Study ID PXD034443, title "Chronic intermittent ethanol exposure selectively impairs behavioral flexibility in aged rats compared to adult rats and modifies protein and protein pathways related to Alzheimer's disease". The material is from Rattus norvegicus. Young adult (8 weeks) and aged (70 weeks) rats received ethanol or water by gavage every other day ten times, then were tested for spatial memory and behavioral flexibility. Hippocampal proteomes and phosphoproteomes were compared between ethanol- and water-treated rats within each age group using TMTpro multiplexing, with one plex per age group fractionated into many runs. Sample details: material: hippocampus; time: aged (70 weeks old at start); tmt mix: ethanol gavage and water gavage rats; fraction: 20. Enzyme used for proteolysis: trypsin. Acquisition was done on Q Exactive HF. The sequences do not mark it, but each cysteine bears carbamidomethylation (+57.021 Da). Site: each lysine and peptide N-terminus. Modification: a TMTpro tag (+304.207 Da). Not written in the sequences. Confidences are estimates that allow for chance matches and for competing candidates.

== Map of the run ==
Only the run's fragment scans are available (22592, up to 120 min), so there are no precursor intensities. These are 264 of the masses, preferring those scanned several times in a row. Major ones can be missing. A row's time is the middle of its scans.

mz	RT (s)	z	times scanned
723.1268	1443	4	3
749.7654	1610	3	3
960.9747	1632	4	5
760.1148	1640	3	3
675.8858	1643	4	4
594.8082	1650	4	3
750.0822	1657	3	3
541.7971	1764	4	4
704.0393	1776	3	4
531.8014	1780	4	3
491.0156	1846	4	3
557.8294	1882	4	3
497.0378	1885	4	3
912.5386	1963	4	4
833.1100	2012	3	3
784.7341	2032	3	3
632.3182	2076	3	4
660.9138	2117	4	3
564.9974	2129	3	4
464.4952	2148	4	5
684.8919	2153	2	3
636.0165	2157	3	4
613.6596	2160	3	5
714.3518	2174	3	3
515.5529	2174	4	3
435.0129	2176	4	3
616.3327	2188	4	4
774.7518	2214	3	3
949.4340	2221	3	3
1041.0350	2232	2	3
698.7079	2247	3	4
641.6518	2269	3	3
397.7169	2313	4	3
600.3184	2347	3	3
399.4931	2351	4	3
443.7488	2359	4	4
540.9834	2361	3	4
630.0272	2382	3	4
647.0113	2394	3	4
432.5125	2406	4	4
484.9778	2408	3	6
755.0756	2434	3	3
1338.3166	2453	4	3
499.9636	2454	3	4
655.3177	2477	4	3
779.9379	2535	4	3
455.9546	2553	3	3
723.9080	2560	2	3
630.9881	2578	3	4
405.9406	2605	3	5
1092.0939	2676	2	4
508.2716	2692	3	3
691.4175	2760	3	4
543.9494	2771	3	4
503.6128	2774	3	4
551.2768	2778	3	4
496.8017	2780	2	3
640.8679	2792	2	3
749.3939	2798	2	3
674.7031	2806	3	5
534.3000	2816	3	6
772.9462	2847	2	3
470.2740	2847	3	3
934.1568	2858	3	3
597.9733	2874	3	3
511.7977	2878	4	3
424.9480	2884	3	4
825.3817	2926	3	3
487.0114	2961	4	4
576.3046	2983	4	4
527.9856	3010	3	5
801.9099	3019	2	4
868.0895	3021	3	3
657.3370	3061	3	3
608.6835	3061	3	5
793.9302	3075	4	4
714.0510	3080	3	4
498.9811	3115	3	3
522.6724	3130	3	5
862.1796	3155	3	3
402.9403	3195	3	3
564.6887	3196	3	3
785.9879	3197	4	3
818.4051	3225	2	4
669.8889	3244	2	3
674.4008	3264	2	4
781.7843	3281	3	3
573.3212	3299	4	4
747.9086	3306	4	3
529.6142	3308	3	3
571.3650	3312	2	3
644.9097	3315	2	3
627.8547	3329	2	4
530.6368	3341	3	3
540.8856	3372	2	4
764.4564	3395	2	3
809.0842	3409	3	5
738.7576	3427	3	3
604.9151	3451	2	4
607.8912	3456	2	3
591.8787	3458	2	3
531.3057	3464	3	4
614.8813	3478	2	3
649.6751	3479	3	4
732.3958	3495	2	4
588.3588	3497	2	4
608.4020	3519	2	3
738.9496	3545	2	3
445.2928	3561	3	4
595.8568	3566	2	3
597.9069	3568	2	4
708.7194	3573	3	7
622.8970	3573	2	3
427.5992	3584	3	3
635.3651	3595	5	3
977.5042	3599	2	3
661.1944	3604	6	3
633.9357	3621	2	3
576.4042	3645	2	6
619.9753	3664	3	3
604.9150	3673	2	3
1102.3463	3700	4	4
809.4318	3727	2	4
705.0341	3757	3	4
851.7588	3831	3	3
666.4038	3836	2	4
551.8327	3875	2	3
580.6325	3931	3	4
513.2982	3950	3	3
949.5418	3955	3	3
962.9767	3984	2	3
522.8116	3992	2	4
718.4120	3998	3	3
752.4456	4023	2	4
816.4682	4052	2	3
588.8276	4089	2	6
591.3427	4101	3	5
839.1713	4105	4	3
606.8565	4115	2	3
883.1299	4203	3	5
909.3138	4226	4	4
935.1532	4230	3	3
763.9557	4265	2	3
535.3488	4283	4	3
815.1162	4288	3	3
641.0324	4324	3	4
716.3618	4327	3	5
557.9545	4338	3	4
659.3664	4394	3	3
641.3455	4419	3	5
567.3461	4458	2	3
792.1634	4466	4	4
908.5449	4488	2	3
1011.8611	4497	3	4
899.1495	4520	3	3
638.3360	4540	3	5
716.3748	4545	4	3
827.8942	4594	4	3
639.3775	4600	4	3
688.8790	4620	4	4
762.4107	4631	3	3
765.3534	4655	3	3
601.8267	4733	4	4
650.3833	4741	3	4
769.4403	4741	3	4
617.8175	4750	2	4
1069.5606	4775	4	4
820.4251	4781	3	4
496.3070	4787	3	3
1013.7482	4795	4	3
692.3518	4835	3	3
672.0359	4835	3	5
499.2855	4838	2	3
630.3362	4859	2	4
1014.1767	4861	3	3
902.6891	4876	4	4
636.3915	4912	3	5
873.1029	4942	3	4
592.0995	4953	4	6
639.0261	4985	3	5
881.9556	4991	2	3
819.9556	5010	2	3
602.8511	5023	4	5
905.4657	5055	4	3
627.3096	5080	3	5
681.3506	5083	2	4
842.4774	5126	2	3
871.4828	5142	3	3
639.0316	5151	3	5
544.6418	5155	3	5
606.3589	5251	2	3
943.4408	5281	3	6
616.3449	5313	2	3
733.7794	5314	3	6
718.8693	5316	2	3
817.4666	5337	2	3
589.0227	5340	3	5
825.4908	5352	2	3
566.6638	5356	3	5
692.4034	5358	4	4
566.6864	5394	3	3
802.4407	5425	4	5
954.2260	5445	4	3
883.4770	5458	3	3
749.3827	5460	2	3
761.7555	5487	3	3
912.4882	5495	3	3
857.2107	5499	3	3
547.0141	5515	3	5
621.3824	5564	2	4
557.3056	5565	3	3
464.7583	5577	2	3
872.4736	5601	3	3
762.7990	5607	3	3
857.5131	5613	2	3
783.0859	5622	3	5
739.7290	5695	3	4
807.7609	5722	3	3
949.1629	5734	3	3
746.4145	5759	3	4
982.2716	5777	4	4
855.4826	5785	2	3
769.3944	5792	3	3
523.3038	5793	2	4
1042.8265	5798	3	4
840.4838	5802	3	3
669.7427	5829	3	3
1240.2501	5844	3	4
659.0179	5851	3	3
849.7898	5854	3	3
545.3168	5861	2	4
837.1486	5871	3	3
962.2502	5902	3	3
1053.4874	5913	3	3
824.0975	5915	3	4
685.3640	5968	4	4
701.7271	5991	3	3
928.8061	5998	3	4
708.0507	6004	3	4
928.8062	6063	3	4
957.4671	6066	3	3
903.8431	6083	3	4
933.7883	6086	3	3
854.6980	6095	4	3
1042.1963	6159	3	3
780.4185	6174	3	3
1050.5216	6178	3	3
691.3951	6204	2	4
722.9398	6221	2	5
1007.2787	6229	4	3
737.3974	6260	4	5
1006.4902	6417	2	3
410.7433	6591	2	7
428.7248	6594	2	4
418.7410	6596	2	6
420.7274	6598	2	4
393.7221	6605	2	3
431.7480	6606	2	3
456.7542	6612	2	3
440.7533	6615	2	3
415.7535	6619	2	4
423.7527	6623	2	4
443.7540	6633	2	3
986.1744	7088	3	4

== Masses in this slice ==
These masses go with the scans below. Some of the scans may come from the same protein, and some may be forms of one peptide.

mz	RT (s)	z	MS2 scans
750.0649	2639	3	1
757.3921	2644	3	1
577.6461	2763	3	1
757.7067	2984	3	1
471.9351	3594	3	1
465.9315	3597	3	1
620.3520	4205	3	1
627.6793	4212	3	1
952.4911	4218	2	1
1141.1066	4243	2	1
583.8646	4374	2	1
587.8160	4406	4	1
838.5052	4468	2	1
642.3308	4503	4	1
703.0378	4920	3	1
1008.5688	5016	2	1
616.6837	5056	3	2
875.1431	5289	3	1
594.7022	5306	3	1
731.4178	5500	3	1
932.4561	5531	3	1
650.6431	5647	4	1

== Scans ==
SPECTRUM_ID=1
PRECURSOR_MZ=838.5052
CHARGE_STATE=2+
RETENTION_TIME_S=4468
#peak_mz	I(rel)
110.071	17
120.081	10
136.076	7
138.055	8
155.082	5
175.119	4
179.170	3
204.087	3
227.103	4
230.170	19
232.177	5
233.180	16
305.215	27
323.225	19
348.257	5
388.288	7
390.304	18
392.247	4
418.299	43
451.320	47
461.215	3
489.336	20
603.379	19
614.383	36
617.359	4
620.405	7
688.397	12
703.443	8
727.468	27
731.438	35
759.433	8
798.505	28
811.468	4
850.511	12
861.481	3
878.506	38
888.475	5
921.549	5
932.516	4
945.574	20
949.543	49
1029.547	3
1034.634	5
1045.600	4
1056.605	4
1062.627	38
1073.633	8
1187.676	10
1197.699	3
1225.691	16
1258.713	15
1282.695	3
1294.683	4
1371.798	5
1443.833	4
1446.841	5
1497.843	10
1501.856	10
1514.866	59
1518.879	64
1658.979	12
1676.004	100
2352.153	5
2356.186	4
Fragment ions: y1 +K (451.320) | y2 +Y (614.383) | y3 +L (727.468) | y4 +A (798.505) | y5 +F (945.574) | y6 +Q (1073.633) | y7 +N (1187.676) | y8 +A (1258.713) | b1 +L (418.299) | b2 +A (489.336) | b3 +N (603.379) | b4 +Q (731.438) | b5 +F (878.506) | b6 +A (949.543) | b7 +L (1062.627) | b8 +Y (1225.691) | y6-NH3 (1056.605) | b5-NH3 (861.481) | b6-NH3 (932.516) | b7-NH3 (1045.600) | a1 (390.304) | a4 (703.443) | a5 (850.511) | a6 (921.549) | a7 (1034.634) | a8 (1197.699) | precursor (1676.004) | internal ANQF (461.215) | immonium F (120.081) | immonium Y (136.076) | intact tag (305.215)
Ranked matches:
* LANQFALYK [99%]
Source protein: Leucine-rich PPR motif-containing protein, mitochondrial (Lrpprc, Q5SGE0)

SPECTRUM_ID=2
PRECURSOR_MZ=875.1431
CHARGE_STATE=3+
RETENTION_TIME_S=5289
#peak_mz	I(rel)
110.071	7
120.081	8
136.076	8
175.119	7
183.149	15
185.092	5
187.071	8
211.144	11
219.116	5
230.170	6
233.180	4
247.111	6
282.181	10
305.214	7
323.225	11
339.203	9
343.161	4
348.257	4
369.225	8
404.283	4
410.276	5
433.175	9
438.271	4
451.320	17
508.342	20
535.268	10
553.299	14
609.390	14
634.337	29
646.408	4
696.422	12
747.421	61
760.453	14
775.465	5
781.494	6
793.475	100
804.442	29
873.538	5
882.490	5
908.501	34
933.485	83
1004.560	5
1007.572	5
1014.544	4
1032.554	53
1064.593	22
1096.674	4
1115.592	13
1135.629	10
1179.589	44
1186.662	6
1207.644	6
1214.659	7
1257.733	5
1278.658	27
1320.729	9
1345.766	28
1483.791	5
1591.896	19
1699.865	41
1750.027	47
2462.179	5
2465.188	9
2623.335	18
Fragment ions: y1 +K (451.320) | y2 +G (508.342) | y3 +T (609.390) | y4 +S (696.422) | y5 +P (793.475) | y6 +D (908.501) | y7 +V (1007.572) | y8 +G (1064.593) | y9 +A (1135.629) | y11 +PL (1345.766) | b2 +DD (535.268) | b3 +V (634.337) | b4 +I (747.421) | b5 +G (804.442) | b6 +E (933.485) | b7 +V (1032.554) | b8 +M[Oxidation] (1179.589) | b9 +V (1278.658) | y5-H2O (775.465) | b7-H2O (1014.544) | b8-CH4SO (1115.592) | b9-CH4SO (1214.659) | a7 (1004.560) | internal PL-CO (183.149) | internal PS (185.092) | internal GE (187.071) | internal PL (211.144) | internal VM[Oxidation]-CO (219.116) | internal VM[Oxidation] (247.111) | internal PLA (282.181) | internal PLAG (339.203) | internal AGVD (343.161) | internal GEVM[Oxidation] (433.175) | internal PLAGV (438.271) | internal PLAGVD (553.299) | intact tag (305.214)
Ranked matches:
* DDVIGEVM[Oxidation]VPLAGVDPSTGK [99%]
Source protein: Synaptotagmin-11 (Syt11, O08835)

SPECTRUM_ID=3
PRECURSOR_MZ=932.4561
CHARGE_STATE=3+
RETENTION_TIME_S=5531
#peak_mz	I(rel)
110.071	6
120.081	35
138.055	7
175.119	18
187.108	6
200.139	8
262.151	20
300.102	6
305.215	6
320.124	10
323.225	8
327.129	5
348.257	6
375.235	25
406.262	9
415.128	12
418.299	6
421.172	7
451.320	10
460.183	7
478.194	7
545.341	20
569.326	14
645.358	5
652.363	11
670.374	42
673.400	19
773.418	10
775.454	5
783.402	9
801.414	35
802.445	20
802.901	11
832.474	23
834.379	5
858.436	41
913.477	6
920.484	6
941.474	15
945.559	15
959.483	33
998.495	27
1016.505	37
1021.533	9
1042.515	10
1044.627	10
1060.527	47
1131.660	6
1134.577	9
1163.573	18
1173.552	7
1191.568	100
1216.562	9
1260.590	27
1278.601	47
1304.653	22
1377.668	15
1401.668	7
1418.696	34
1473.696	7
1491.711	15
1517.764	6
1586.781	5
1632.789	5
Fragment ions: y1 +R (175.119) | y2 +S (262.151) | y3 +I (375.235) | y5 +GI (545.341) | y6 +Q (673.400) | y7 +E (802.445) | y9 +EE (1060.527) | y10 +M (1191.568) | y11 +I (1304.653) | y12 +N (1418.696) | y13 +V (1517.764) | y14 +D (1632.789) | b1 +T (406.262) | b2 +Y (569.326) | b3 +T (670.374) | b4 +M (801.414) | b5 +G (858.436) | b6 +T (959.483) | b7 +G (1016.505) | b8 +F (1163.573) | b9 +D (1278.601) | b10 +V (1377.668) | b11 +N (1491.711) | y8-H2O (913.477) | y9-H2O (1042.515) | y10-H2O (1173.552) | y12-NH3 (1401.668) | b3-H2O (652.363) | b4-H2O (783.402) | b6-H2O (941.474) | b7-H2O (998.495) | b9-H2O (1260.590) | b11-H2O (1473.696) | b12-H2O (1586.781) | a4 (773.418) | internal GFD (320.124) | internal TGFD (421.172) | immonium F (120.081) | intact tag (305.215)
Ranked matches:
* TYTMGTGFDVNIMEEEQGIISR [99%]
Source protein: Kinesin-like protein KIF21A (Kif21a, D3ZCG2)

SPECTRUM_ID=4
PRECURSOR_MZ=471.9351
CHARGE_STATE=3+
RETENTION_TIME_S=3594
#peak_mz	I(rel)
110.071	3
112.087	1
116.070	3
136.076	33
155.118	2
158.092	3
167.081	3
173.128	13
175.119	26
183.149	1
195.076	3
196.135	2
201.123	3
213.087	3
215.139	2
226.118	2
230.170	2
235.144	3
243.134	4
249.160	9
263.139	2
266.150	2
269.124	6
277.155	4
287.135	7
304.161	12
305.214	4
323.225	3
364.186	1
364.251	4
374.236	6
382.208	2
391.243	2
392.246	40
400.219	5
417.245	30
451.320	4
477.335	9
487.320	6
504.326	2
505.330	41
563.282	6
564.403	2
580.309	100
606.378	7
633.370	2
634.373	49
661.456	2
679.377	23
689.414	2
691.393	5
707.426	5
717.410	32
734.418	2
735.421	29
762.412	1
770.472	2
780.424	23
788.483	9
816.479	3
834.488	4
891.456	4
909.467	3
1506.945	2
Fragment ions: y1 +R (175.119) | y2 +E (304.161) | y3 +L (417.245) | y4 +Y (580.309) | y5 +V (679.377) | y6 +T (780.424) | y7 +E (909.467) | b1 +S (392.246) | b2 +L (505.330) | b3 +E (634.373) | b4 +T (735.421) | b5 +V (834.488) | y1-NH3 (158.092) | y2-NH3 (287.135) | y3-NH3 (400.219) | y4-NH3 (563.282) | y6-H2O (762.412) | y7-H2O (891.456) | b2-H2O (487.320) | b4-H2O (717.410) | b5-H2O (816.479) | a1 (364.251) | a2 (477.335) | a3 (606.378) | a4 (707.426) | internal TV-CO (173.128) | internal TV (201.123) | internal LE-CO (215.139) | internal VY-CO (235.144) | internal LE (243.134) | internal YL-CO (249.160) | internal VY (263.139) | internal YL (277.155) | internal TVY (364.186) | immonium R-NH3 (112.087) | immonium Y (136.076) | intact tag (305.214)
Ranked matches:
* SLETVYLER [99%]
Source protein: Protein phosphatase 1 regulatory subunit 7 (Ppp1r7, Q5HZV9)

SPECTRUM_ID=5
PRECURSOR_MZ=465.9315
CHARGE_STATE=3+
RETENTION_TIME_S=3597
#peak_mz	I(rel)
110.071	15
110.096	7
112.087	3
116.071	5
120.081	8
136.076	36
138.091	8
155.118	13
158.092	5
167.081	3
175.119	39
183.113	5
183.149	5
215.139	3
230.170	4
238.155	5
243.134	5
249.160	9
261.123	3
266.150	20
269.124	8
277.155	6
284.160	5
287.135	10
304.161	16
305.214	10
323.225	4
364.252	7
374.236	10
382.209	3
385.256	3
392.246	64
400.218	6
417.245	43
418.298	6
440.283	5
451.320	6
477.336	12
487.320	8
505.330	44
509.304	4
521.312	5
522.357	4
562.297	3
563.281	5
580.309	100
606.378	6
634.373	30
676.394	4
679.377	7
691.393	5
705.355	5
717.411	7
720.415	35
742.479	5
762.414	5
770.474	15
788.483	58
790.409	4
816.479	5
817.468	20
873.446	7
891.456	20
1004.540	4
Relative to scan 4, this peptide measures about 18.01 Da lighter. Recurring here: scan 4's b1, b2, b3, y1, y2, y3, y4 and y5. Shifted by that mass: that scan's b4 to 717.411, b5 to 816.479, y6 to 762.414, y7 to 891.456.
Fragment ions: y1 +R (175.119) | y2 +E (304.161) | y3 +L (417.245) | y4 +Y (580.309) | y5 +V (679.377) | y6 +T[Dehydrated] (762.414) | y7 +E (891.456) | y8 +L (1004.540) | b1 +S (392.246) | b2 +L (505.330) | b3 +E (634.373) | b4 +T[Dehydrated] (717.411) | b5 +V (816.479) | y1-NH3 (158.092) | y2-NH3 (287.135) | y3-NH3 (400.218) | y4-H2O (562.297) | y4-NH3 (563.281) | y7-H2O (873.446) | b2-H2O (487.320) | a1 (364.252) | a2 (477.336) | a3 (606.378) | a5 (788.483) | internal T[Dehydrated]V-CO (155.118) | internal T[Dehydrated]V (183.113) | internal LE-CO (215.139) | internal LE (243.134) | internal YL-CO (249.160) | internal YL (277.155) | immonium R-NH3 (112.087) | immonium Y (136.076) | intact tag (305.214)
Ranked matches:
* SLET[Dehydrated]VYLER [90%]
Source protein: Protein phosphatase 1 regulatory subunit 7 (Ppp1r7, Q5HZV9)

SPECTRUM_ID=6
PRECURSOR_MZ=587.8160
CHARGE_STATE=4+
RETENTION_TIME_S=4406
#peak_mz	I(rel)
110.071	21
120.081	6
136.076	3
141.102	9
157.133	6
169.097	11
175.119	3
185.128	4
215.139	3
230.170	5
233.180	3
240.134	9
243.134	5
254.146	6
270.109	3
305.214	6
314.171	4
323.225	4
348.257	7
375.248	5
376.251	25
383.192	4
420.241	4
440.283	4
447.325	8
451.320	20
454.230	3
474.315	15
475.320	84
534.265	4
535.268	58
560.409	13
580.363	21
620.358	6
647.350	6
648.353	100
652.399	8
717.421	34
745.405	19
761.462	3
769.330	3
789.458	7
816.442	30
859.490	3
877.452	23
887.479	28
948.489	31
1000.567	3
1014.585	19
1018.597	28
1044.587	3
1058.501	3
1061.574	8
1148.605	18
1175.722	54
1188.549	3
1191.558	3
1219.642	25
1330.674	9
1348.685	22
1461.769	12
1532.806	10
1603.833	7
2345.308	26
Fragment ions: y1 +K (451.320) | y2 +E (580.363) | y3 +H (717.421) | y4 +C (877.452) | y5 +A (948.489) | y6 +I (1061.574) | y7 +S (1148.605) | y8 +A (1219.642) | y9 +E (1348.685) | y10 +L (1461.769) | y11 +A (1532.806) | y12 +A (1603.833) | b1 +D (420.241) | b2 +D (535.268) | b3 +L (648.353) | b4 +P (745.405) | b5 +A (816.442) | b6 +A (887.479) | b7 +L (1000.567) | y9-H2O (1330.674) | a3 (620.358) | a6 (859.490) | internal PA-CO (141.102) | internal AL-CO (157.133) | internal PA (169.097) | internal AL (185.128) | internal LE-CO (215.139) | internal PAA (240.134) | internal LE (243.134) | internal ALE (314.171) | immonium H (110.071) | intact tag (305.214)
Ranked matches:
* DDLPAALEASIACHEK [99%]
Source protein: Leucine-rich PPR motif-containing protein, mitochondrial (Lrpprc, Q5SGE0)

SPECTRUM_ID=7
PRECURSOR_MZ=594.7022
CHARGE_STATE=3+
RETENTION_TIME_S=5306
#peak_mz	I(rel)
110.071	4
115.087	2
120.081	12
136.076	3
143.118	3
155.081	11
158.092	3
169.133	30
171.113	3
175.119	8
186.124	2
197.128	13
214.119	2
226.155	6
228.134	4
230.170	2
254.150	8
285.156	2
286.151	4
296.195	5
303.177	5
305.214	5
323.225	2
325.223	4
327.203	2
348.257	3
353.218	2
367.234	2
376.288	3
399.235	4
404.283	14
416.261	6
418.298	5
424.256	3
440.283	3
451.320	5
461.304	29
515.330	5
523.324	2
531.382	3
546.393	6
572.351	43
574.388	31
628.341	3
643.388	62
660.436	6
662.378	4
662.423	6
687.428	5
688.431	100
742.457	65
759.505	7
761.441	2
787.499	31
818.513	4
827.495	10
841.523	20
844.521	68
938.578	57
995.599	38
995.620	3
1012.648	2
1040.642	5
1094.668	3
Fragment ions: y1 +R (175.119) | y3 +GA (303.177) | y4 +I (416.261) | y5 +V (515.330) | y6 +G (572.351) | y7 +A (643.388) | y8 +V (742.457) | y9 +V (841.523) | y10 +P (938.578) | y11 +G (995.599) | y12 +V (1094.668) | b1 +V (404.283) | b2 +G (461.304) | b3 +I (574.388) | b4 +N (688.431) | b5 +V (787.499) | b6 +G (844.521) | b8 +PV (1040.642) | y1-NH3 (158.092) | y3-NH3 (286.151) | y4-NH3 (399.235) | b6-NH3 (827.495) | a1 (376.288) | a3 (546.393) | a4 (660.436) | a5 (759.505) | a8 (1012.648) | internal GI-CO (143.118) | internal GP (155.081) | internal PV-CO (169.133) | internal GI (171.113) | internal NV-CO (186.124) | internal PV (197.128) | internal NV (214.119) | internal IN (228.134) | internal VGP (254.150) | internal GIN (285.156) | internal PVV (296.195) | internal INV (327.203) | internal VGPV (353.218) | internal PVVA (367.234) | internal PVVAG (424.256) | internal PVVAGV (523.324) | intact tag (305.214)
Ranked matches:
* VGINVGPVVAGVIGAR [99%]
Source protein: Adenylate cyclase type 1 (Adcy1, A0ABK0LB28)

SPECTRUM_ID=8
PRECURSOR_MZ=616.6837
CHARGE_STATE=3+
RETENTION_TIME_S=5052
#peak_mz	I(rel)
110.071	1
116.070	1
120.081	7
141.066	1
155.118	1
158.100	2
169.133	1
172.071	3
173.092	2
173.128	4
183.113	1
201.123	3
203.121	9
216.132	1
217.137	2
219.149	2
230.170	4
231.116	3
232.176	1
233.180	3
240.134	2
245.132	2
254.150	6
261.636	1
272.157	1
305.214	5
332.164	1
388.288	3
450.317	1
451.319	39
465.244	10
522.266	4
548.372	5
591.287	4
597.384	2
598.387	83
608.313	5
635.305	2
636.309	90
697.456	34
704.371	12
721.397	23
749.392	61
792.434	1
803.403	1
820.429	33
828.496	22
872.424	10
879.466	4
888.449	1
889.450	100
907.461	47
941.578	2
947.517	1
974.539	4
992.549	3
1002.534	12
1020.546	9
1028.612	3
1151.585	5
Fragment ions: y1 +K (451.319) | y2 +F (598.387) | y3 +V (697.456) | y4 +M (828.496) | y5 +I (941.578) | y6 +S (1028.612) | b1 +C (465.244) | b2 +G (522.266) | b3 +N (636.309) | b4 +I (749.392) | b5 +A (820.429) | b6 +S (907.461) | b7 +I (1020.546) | b8 +M (1151.585) | b5-NH3 (803.403) | b6-H2O (889.450) | b7-H2O (1002.534) | a3 (608.313) | a4 (721.397) | a5 (792.434) | a6 (879.466) | a7 (992.549) | internal GN (172.071) | internal SI-CO (173.128) | internal SI-H2O (183.113) | internal SI (201.123) | internal MV-CO (203.121) | internal IM-CO (217.137) | internal MV (231.116) | internal IM (245.132) | internal IAS-H2O (254.150) | internal IAS (272.157) | internal SIM (332.164) | immonium F (120.081) | intact tag (305.214)
Ranked matches:
* CGNIASIMVFK [99%]
Source protein: Serine/threonine-protein phosphatase 6 catalytic subunit (Ppp6c, Q64620)

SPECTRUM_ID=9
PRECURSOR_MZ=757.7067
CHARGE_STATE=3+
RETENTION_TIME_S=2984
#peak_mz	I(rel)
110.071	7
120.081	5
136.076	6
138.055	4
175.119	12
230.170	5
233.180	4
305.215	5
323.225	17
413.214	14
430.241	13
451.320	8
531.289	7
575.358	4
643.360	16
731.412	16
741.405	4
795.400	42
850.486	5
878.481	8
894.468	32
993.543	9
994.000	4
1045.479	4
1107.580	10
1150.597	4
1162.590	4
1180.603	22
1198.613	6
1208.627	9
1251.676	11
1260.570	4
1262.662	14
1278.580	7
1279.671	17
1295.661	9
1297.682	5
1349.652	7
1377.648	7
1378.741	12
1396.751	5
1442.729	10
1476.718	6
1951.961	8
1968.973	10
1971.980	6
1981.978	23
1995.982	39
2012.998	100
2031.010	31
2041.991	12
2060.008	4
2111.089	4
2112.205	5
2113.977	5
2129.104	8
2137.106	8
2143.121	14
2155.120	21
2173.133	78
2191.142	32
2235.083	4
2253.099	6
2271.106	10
Fragment ions: y1 +R (175.119) | y4 +PGT (430.241) | y5 +T (531.289) | y7 +YT (795.400) | y8 +V (894.468) | y9 +V (993.543) | y10 +N (1107.580) | y11 +T (1208.627) | y12 +S (1295.661) | y13 +F (1442.729) | b2 +NR (575.358) | b8 (1278.580) | b9 +V (1377.648) | b10 +V (1476.718) | y4-NH3 (413.214) | b4-H3PO4 (731.412) | b5-H3PO4 (878.481) | b6-H2O (1045.479) | b8-H3PO4 (1180.603) | b8-H2O (1260.570) | b9-H3PO4 (1279.671) | b10-H3PO4 (1378.741) | a9 (1349.652) | precursor (2271.106) | immonium F (120.081) | immonium Y (136.076) | intact tag (305.215)
Ranked matches:
* NRSS[Phospho]FSTNVVYTTPGTR [55%]
* NRS[Phospho]SFSTNVVYTTPGTR [40%]
Too few site-determining ions to place the modification firmly.
Source protein: Adenylate cyclase type 1 (Adcy1, A0ABK0LB28)

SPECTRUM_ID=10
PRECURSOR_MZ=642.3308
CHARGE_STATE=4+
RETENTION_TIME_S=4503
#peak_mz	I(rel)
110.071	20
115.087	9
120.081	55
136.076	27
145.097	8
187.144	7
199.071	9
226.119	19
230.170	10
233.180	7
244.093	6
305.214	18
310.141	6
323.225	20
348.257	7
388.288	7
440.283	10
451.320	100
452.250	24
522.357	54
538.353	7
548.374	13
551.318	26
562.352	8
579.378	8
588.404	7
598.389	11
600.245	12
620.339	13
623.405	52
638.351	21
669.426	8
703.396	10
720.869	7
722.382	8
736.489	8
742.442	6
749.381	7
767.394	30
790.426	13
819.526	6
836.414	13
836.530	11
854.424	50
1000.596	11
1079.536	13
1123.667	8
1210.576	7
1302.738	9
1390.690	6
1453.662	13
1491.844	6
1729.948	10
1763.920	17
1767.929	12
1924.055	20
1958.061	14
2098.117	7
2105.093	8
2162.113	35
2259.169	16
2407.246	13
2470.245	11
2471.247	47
Fragment ions: y1 +K (451.320) | y2 +A (522.357) | y3 +T (623.405) | y4 +L (736.489) | b1 +M[Oxidation] (452.250) | b2 +V (551.318) | b3 +S (638.351) | b4 +E (767.394) | b5 +S (854.424) | b7 +PQ (1079.536) | b8 +M (1210.576) | b10 +NE (1453.662) | y5-H2O (819.526) | b3-H2O (620.339) | b4-CH4SO (703.396) | b4-H2O (749.381) | b5-CH4SO (790.426) | b5-H2O (836.414) | internal PQ (226.119) | internal NE (244.093) | internal PQMNE (600.245) | immonium F (120.081) | intact tag (305.214)
Ranked matches:
* M[Oxidation]VSESPQMNEFETLTAK [99%]
Source protein: Kinesin-like protein KIF21A (Kif21a, D3ZCG2)

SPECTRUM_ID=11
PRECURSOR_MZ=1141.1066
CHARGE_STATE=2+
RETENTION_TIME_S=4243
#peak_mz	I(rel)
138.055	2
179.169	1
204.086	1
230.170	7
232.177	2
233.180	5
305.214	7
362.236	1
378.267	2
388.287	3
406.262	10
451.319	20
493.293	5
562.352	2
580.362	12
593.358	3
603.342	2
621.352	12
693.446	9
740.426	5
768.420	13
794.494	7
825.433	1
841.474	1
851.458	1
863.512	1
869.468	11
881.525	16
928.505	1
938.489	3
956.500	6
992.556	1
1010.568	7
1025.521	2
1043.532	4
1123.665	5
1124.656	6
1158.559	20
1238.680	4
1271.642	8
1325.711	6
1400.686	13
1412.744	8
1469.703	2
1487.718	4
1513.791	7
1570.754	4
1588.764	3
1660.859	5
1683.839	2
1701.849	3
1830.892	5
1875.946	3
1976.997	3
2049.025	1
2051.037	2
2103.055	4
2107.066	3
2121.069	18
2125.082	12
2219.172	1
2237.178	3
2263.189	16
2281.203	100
Fragment ions: y1 +K (451.319) | y2 +E (580.362) | y3 +L (693.446) | y4 +T (794.494) | y5 +S (881.525) | y6 +E (1010.568) | y8 +DL (1238.680) | y9 +S (1325.711) | y10 +S (1412.744) | y11 +T (1513.791) | y12 +F (1660.859) | y14 +SQ (1875.946) | b1 +T (406.262) | b2 +S (493.293) | b3 +Q (621.352) | b4 +F (768.420) | b5 +T (869.468) | b6 +S (956.500) | b7 +S (1043.532) | b8 +D (1158.559) | b9 +L (1271.642) | b10 +E (1400.686) | b11 +S (1487.718) | b12 +T (1588.764) | b13 +L (1701.849) | b14 +E (1830.892) | y2-H2O (562.352) | y5-H2O (863.512) | y6-H2O (992.556) | b3-H2O (603.342) | b5-H2O (851.458) | b7-H2O (1025.521) | b11-H2O (1469.703) | b12-H2O (1570.754) | b13-H2O (1683.839) | a1 (378.267) | a3 (593.358) | a4 (740.426) | a5 (841.474) | a6 (928.505) | precursor (2281.203) | intact tag (305.214)
Ranked matches:
* TSQFTSSDLESTLEK [99%]
Source protein: Leucine-rich PPR motif-containing protein, mitochondrial (Lrpprc, Q5SGE0)

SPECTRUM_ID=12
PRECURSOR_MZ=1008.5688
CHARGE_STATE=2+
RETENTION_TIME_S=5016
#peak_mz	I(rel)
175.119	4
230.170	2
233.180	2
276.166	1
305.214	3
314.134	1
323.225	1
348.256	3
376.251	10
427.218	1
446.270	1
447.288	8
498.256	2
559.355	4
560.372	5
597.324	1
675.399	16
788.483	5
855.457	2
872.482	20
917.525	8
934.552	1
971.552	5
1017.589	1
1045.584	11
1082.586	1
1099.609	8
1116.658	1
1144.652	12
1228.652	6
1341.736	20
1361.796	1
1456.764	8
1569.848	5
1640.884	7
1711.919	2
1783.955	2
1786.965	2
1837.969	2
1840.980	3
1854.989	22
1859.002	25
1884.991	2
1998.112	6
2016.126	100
Fragment ions: y1 +R (175.119) | y2 +T (276.166) | y4 +AV (446.270) | y5 +L (559.355) | y8 +PSE (872.482) | y9 +V (971.552) | y10 +Q (1099.609) | y11 +E (1228.652) | y12 +L (1341.736) | y13 +D (1456.764) | y14 +L (1569.848) | y15 +A (1640.884) | b1 +A (376.251) | b2 +A (447.288) | b3 +L (560.372) | b4 +D (675.399) | b5 +L (788.483) | b6 +E (917.525) | b7 +Q (1045.584) | b8 +V (1144.652) | y8-NH3 (855.457) | y10-NH3 (1082.586) | a1 (348.256) | a7 (1017.589) | a8 (1116.658) | precursor (2016.126) | internal PSE (314.134) | internal PSEL (427.218) | internal PSELA (498.256) | internal PSELAV (597.324) | intact tag (305.214)
Ranked matches:
* AALDLEQVPSELAVTR [99%]
Source protein: Leucine-rich PPR motif-containing protein, mitochondrial (Lrpprc, Q5SGE0)

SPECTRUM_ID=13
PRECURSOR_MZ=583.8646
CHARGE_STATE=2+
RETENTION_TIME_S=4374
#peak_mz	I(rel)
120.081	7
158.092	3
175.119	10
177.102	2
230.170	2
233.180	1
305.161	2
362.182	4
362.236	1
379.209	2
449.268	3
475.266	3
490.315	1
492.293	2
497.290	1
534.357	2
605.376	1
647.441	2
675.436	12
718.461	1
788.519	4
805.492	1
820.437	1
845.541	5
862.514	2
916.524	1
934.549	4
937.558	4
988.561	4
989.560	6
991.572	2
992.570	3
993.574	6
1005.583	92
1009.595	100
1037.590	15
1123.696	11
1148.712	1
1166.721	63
Fragment ions: y1 +R (175.119) | y3 +GF (379.209) | y4 +L (492.293) | y5 +I (605.376) | y6 +L (718.461) | y7 +S (805.492) | b1 +G (362.236) | b2 +S (449.268) | b4 +LI (675.436) | b5 +L (788.519) | b6 +G (845.541) | y1-NH3 (158.092) | y2-NH3 (305.161) | y3-NH3 (362.182) | y4-NH3 (475.266) | a3 (534.357) | a4 (647.441) | precursor (1166.721) | immonium F (120.081)
Ranked matches:
* GSLILGFR [99%]
Source protein: Leucine-rich PPR motif-containing protein, mitochondrial (Lrpprc, Q5SGE0)

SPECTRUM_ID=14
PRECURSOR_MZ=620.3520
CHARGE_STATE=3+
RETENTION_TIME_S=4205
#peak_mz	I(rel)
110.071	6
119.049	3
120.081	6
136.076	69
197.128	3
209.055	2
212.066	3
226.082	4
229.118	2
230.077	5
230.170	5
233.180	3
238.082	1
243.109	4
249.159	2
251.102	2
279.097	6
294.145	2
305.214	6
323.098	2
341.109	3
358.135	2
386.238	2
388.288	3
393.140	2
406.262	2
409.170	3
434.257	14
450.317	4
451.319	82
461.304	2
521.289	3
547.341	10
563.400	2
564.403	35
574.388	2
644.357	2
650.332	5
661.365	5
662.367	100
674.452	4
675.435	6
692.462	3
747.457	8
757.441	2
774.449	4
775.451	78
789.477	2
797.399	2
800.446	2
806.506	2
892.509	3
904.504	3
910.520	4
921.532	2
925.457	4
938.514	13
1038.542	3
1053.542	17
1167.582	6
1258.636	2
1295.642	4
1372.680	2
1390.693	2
Fragment ions: y1 +K (451.319) | y2 +I (564.403) | y3 +Q (692.462) | y4 +N (806.506) | y5 +D (921.532) | b1 +E (434.257) | b2 +L (547.341) | b3 +D (662.367) | b4 +L (775.451) | b5 +Y (938.514) | b6 +D (1053.542) | b7 +N (1167.582) | b8 +Q (1295.642) | y3-H2O (674.452) | y3-NH3 (675.435) | y4-NH3 (789.477) | y5-NH3 (904.504) | b3-H2O (644.357) | b4-H2O (757.441) | a1 (406.262) | a4 (747.457) | a5 (910.520) | internal LD (229.118) | internal DN (230.077) | internal NQ (243.109) | internal YD-CO (251.102) | internal YD (279.097) | internal DNQ (358.135) | internal YDN (393.140) | immonium Y (136.076) | intact tag (305.214)
Ranked matches:
* ELDLYDNQIK [99%]
Source protein: Protein phosphatase 1 regulatory subunit 7 (Ppp1r7, Q5HZV9)

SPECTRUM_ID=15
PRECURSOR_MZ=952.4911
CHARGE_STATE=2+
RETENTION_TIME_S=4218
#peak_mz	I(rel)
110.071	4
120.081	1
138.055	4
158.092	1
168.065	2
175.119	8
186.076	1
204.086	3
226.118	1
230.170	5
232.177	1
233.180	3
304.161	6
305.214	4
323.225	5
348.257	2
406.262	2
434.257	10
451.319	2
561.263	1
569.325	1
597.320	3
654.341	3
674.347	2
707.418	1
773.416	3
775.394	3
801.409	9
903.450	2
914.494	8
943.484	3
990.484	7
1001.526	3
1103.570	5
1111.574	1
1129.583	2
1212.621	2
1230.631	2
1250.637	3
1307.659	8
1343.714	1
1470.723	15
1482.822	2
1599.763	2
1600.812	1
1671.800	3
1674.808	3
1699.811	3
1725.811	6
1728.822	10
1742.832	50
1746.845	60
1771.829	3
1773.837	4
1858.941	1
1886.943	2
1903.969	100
Fragment ions: y1 +R (175.119) | y2 +E (304.161) | y4 +QE (561.263) | y5 +L (674.347) | y6 +T (775.394) | y7 +Q (903.450) | y8 +S (990.484) | y9 +I (1103.570) | y10 +F (1250.637) | y11 +G (1307.659) | y12 +Y (1470.723) | b1 +E (434.257) | b2 +Y (597.320) | b3 +G (654.341) | b4 +F (801.409) | b5 +I (914.494) | b6 +S (1001.526) | b7 +Q (1129.583) | b8 +T (1230.631) | b9 +L (1343.714) | b11 +QE (1600.812) | y1-NH3 (158.092) | b7-H2O (1111.574) | b8-H2O (1212.621) | a1 (406.262) | a2 (569.325) | a4 (773.416) | precursor-H2O++ (943.484) | precursor (1903.969) | immonium F (120.081) | intact tag (305.214)
Ranked matches:
* EYGFISQTLQEER [99%]
Source protein: Transmembrane and coiled-coil domain family 3 (Tmcc3, A0ABK0LNJ4)

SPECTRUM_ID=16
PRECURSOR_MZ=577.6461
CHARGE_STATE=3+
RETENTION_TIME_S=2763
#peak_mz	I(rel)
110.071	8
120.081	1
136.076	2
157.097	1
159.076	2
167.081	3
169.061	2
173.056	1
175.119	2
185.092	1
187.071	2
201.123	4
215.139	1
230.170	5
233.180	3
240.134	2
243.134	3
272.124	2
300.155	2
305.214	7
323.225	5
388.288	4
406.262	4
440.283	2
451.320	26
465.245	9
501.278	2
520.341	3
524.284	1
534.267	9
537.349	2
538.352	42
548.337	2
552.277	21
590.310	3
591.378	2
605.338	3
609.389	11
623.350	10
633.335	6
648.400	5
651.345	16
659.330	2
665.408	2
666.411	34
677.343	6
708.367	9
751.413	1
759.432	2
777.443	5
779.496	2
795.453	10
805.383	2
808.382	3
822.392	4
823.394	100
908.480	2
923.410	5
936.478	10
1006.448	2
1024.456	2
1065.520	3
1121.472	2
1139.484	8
Fragment ions: y1 +K (451.320) | y2 +S (538.352) | y3 +A (609.389) | y4 +G (666.411) | y5 +E (795.453) | b1 +C (465.245) | b2 +S (552.277) | b3 +V (651.345) | b4 +G (708.367) | b5 +D (823.394) | b6 +I (936.478) | b7 +E (1065.520) | y2-H2O (520.341) | y3-H2O (591.378) | y4-H2O (648.400) | y5-H2O (777.443) | b2-H2O (534.267) | b3-H2O (633.335) | b5-H2O (805.383) | a2 (524.284) | a3 (623.350) | a6 (908.480) | internal VG (157.097) | internal AS (159.076) | internal EG-H2O (169.061) | internal GD (173.056) | internal EG (187.071) | internal IE-CO (215.139) | internal IE (243.134) | internal VGD (272.124) | internal IEG (300.155) | intact tag (305.214)
Ranked matches:
* CSVGDIEGASK [99%]
Source protein: Leucine-rich PPR motif-containing protein, mitochondrial (Lrpprc, Q5SGE0)

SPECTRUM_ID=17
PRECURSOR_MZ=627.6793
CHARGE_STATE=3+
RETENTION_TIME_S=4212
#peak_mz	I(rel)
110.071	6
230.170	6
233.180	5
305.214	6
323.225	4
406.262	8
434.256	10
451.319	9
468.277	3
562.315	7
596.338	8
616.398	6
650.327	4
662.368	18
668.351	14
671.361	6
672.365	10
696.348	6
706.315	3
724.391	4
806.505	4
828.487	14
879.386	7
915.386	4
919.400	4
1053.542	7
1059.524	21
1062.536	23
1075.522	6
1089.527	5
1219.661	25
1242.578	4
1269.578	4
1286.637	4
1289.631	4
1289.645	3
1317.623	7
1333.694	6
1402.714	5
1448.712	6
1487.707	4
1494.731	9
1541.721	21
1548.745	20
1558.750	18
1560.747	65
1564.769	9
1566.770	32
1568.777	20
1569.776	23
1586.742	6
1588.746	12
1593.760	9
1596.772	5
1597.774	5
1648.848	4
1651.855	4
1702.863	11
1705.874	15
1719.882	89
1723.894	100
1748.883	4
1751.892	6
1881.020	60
Fragment ions: y1 +K (451.319) | y4 +NQI (806.505) | y7 +LYD[Cation:Na] (1219.661) | y9++ +LD (724.391) | b1 +E (434.256) | b3 +LD (662.368) | b6 +LYD[Cation:Na] (1075.522) | b8 +NQ (1317.623) | a1 (406.262) | a8 (1289.631) | precursor (1881.020) | intact tag (305.214)
Ranked matches:
* ELDLYDNQIK with a sodium ion in place of a proton (+21.982 Da); the site is not settled [35%]
Source protein: Protein phosphatase 1 regulatory subunit 7 (Ppp1r7, Q5HZV9), if the peptide is right

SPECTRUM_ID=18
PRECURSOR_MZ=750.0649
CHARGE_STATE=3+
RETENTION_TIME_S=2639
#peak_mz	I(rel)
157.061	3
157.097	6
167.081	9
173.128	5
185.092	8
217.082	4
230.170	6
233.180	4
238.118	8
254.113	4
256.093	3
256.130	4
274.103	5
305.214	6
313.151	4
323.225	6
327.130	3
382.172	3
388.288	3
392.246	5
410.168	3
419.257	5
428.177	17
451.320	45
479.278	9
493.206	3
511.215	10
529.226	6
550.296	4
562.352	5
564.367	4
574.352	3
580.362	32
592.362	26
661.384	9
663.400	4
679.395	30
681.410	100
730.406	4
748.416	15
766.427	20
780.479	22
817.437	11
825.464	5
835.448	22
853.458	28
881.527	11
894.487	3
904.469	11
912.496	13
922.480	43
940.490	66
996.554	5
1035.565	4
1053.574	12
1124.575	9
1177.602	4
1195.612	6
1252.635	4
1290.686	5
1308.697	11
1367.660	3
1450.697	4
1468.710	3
Fragment ions: y1 +K (451.320) | y2 +E (580.362) | y3 +T (681.410) | y4 +V (780.479) | y5 +T (881.527) | y6 +D (996.554) | y7 +G (1053.574) | y10 +PSA (1308.697) | b1 +S (392.246) | b2 +S (479.278) | b3 +L (592.362) | b4 +S (679.395) | b5 +S (766.427) | b6 +S (853.458) | b7 +S (940.490) | b9 +PS (1124.575) | b10 +A (1195.612) | b11 +G (1252.635) | b12 +D (1367.660) | b13 +T (1468.710) | y2-H2O (562.352) | y3-H2O (663.400) | y7-H2O (1035.565) | y10-H2O (1290.686) | b3-H2O (574.352) | b4-H2O (661.384) | b5-H2O (748.416) | b6-H2O (835.448) | b7-H2O (922.480) | b10-H2O (1177.602) | b13-H2O (1450.697) | a3 (564.367) | a6 (825.464) | a7 (912.496) | internal SP-CO (157.097) | internal SP-H2O (167.081) | internal SP (185.092) | internal DT (217.082) | internal PSA-H2O (238.118) | internal GDT-H2O (256.093) | internal PSA (256.130) | internal GDT (274.103) | internal PSAG (313.151) | internal PSAGD (428.177) | internal PSAGDT (529.226) | intact tag (305.214)
Ranked matches:
* SSLSSSSPSAGDTVTEK [99%]
Source protein: Leucine-rich PPR motif-containing protein, mitochondrial (Lrpprc, Q5SGE0)

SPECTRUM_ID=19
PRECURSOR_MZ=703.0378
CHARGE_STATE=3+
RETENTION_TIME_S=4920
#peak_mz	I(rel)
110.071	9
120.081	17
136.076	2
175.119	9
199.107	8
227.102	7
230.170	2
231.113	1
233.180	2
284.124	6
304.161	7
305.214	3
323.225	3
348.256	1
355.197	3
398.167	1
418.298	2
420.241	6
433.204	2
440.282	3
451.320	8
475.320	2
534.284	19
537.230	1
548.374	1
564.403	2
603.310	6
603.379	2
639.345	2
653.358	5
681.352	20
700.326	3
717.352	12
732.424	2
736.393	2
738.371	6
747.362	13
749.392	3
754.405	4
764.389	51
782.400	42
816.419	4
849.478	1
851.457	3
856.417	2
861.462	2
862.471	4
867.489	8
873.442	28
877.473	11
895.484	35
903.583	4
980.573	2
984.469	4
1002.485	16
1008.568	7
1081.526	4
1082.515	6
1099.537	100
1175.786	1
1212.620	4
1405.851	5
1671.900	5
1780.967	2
Fragment ions: y1 +R (175.119) | y2 +E (304.161) | y3 +E (433.204) | y5 +GI (603.310) | y6 +N (717.352) | y7 +V (816.419) | y8 +G (873.442) | y9 +E (1002.485) | y10 +P (1099.537) | y11 +I (1212.620) | b1 +D (420.241) | b2 +N (534.284) | b3 +F (681.352) | b4 +T (782.400) | b5 +L (895.484) | b6 +I (1008.568) | y6-NH3 (700.326) | y8-NH3 (856.417) | y9-H2O (984.469) | y10-H2O (1081.526) | y10-NH3 (1082.515) | b4-H2O (764.389) | b5-H2O (877.473) | a3 (653.358) | a4 (754.405) | a5 (867.489) | a6 (980.573) | internal PE-CO (199.107) | internal PE (227.102) | internal PEG (284.124) | immonium F (120.081) | intact tag (305.214)
Ranked matches:
* DNFTLIPEGVNGIEER [99%]
Source protein: Dihydropyrimidinase-related protein 1 (Crmp1, Q62950)

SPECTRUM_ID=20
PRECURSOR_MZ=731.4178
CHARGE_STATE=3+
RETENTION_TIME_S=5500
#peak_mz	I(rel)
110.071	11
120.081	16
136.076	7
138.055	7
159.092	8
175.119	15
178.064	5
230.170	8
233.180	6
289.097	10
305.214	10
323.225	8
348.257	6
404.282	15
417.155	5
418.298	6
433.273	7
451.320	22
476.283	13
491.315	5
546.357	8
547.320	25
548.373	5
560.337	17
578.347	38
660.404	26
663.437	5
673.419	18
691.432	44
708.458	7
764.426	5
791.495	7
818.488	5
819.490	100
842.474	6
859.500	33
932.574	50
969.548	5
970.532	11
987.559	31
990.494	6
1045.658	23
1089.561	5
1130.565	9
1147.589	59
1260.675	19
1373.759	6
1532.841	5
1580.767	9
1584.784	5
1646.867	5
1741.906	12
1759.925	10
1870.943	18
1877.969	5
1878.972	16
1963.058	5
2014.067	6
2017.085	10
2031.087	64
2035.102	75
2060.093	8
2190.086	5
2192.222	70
Fragment ions: y1 +R (175.119) | y4 +STL (476.283) | y5 +A (547.320) | y6 +I (660.404) | y8 +QA (859.500) | y9 +Q (987.559) | y10 +C (1147.589) | y11 +L (1260.675) | y12 +L (1373.759) | b1 +V (404.282) | b2 +S (491.315) | b3 +S (578.347) | b4 +L (691.432) | b5 +Q (819.490) | b6 +L (932.574) | b7 +L (1045.658) | b11 (1532.841) | y8-NH3 (842.474) | y9-H2O (969.548) | y9-NH3 (970.532) | y10-NH3 (1130.565) | b3-H2O (560.337) | b4-H2O (673.419) | a4 (663.437) | a5 (791.495) | internal CQ (289.097) | internal CQQ (417.155) | intact tag (305.214)
Ranked matches:
* VSSLQLLCQQAIASTLR [99%]
Source protein: Tubby-related protein 4 (Tulp4, D3ZFM2)

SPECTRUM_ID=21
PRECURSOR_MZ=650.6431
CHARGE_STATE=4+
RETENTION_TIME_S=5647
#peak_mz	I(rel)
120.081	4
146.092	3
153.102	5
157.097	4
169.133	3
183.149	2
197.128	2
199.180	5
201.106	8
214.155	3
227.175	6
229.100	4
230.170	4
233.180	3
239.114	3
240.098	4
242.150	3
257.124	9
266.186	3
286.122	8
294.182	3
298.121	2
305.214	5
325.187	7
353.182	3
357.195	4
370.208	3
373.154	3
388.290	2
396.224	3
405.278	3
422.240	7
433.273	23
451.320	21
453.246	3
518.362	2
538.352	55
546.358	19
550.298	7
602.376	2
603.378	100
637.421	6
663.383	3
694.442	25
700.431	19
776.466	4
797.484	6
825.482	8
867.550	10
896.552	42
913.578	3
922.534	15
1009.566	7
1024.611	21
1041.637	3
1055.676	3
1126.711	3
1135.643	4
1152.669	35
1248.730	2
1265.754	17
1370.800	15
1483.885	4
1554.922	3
Fragment ions: y1 +K (451.320) | y2 +S (538.352) | y3 +V (637.421) | y4 +G (694.442) | y5 +M (825.482) | y6 +P (922.534) | y7 +S (1009.566) | b1 +Q (433.273) | b2 +L (546.358) | b3 +G (603.378) | b4 +P (700.431) | b5 +P (797.484) | b6 +V (896.552) | b7 +Q (1024.611) | b8 +Q (1152.669) | b9 +I (1265.754) | b8-NH3 (1135.643) | b9-NH3 (1248.730) | a1 (405.278) | a2 (518.362) | internal GV (157.097) | internal PV-CO (169.133) | internal PV (197.128) | internal II-CO (199.180) | internal PM-CO (201.106) | internal QI-CO (214.155) | internal II (227.175) | internal PM (229.100) | internal QI (242.150) | internal QQ (257.124) | internal PMG (286.122) | internal PPV (294.182) | internal PVQ (325.187) | internal QQI (370.208) | internal SPMG (373.154) | internal PPVQ (422.240) | internal PVQQ (453.246) | internal PPVQQ (550.298) | internal PPVQQI (663.383) | intact tag (305.214)
Ranked matches:
* QLGPPVQQIILVSPMGVSK [99%]
Source protein: General vesicular transport factor p115 (Uso1, P41542)

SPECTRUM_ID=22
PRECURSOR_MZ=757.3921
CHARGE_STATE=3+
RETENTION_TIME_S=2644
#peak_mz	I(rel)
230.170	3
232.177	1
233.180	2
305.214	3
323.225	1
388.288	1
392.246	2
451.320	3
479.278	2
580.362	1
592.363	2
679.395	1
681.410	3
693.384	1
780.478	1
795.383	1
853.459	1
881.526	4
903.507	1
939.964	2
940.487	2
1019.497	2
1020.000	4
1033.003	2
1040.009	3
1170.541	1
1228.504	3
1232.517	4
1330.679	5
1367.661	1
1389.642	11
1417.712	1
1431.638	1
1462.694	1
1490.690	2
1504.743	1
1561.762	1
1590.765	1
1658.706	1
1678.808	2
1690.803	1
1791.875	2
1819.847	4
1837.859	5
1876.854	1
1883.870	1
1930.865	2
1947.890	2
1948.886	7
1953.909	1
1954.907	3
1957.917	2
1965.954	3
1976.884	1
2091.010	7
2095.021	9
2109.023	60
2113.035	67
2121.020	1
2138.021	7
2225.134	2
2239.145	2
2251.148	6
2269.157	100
Fragment ions: y1 +K (451.320) | y2 +E (580.362) | y3 +T (681.410) | y4 +V (780.478) | y5 +T (881.526) | y10 (1330.679) | y11 +S (1417.712) | y12 +S (1504.743) | y14 +SS (1678.808) | y15 +L (1791.875) | y16++ +S (939.964) | b1 +S (392.246) | b2 +S (479.278) | b3 +L (592.363) | b4 +S (679.395) | b6 +SS (853.459) | b7 +S (940.487) | b12 (1389.642) | b13 +T (1490.690) | b15 +VT (1690.803) | b16 +E (1819.847) | a13 (1462.694) | intact tag (305.214)
Ranked matches:
* SSLSSSSPSAGDTVTEK and a sodium ion in place of a proton (+21.982 Da), position not fixed by the fragments [40%]
Source protein: Leucine-rich PPR motif-containing protein, mitochondrial (Lrpprc, Q5SGE0), if the peptide is right

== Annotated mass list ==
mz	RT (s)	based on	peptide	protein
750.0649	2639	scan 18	SSLSSSSPSAGDTVTEK	Lrpprc
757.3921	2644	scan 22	SSLSSSSPSAGDTVTEK + a sodium ion in place of a proton (+21.982 Da) (site open) (only a guess)	Lrpprc, if the peptide is right
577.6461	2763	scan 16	CSVGDIEGASK	Lrpprc
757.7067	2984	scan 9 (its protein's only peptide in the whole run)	NRSS[Phospho]FSTNVVYTTPGTR (site uncertain)	Adcy1 (rests on one peptide)
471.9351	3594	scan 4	SLETVYLER	Ppp1r7
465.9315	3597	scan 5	SLET[Dehydrated]VYLER	Ppp1r7
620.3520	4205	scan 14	ELDLYDNQIK	Ppp1r7
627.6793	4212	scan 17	ELDLYDNQIK with a sodium ion in place of a proton (+21.982 Da) (unlocalised) (only a guess)	Ppp1r7, if the peptide is right
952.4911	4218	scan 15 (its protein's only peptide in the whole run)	EYGFISQTLQEER	Tmcc3 (rests on one peptide)
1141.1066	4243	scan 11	TSQFTSSDLESTLEK	Lrpprc
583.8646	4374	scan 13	GSLILGFR	Lrpprc
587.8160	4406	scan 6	DDLPAALEASIACHEK	Lrpprc
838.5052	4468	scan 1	LANQFALYK	Lrpprc
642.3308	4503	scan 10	M[Oxidation]VSESPQMNEFETLTAK	Kif21a
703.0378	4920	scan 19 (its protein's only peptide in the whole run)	DNFTLIPEGVNGIEER	Crmp1 (rests on one peptide)
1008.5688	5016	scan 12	AALDLEQVPSELAVTR	Lrpprc
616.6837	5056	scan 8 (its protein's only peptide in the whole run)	CGNIASIMVFK	Ppp6c (rests on one peptide)
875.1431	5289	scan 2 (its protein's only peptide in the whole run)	DDVIGEVM[Oxidation]VPLAGVDPSTGK	Syt11 (rests on one peptide)
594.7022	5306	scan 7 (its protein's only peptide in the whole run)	VGINVGPVVAGVIGAR	Adcy1 (rests on one peptide)
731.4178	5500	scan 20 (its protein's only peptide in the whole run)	VSSLQLLCQQAIASTLR	Tulp4 (rests on one peptide)
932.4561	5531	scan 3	TYTMGTGFDVNIMEEEQGIISR	Kif21a
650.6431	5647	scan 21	QLGPPVQQIILVSPMGVSK	Uso1

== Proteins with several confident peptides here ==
- Scans 1, 6, 11, 12, 13, 16 and 18: 7 peptides of Leucine-rich PPR motif-containing protein, mitochondrial (Lrpprc, Q5SGE0). These scans cover residues 207-217, 541-548, 655-669, 835-850, 1020-1036, 1128-1143 and 1242-1250 of its 1392 residues. Scan 22 may belong here too.
- Scans 3 and 10: 2 peptides of Kinesin-like protein KIF21A (Kif21a, D3ZCG2). These scans cover residues 95-116 and 253-269 of its 1672 residues.
- Scans 4, 5 and 14: 2 peptides of Protein phosphatase 1 regulatory subunit 7 (Ppp1r7, Q5HZV9). These scans cover residues 124-133 and 322-330 of its 360 residues. Scan 17 may belong here too.
- Scans 7 and 9: 2 peptides of Adenylate cyclase type 1 (Adcy1, A0ABK0LB28). These scans cover residues 547-563 and 976-991 of its 1119 residues.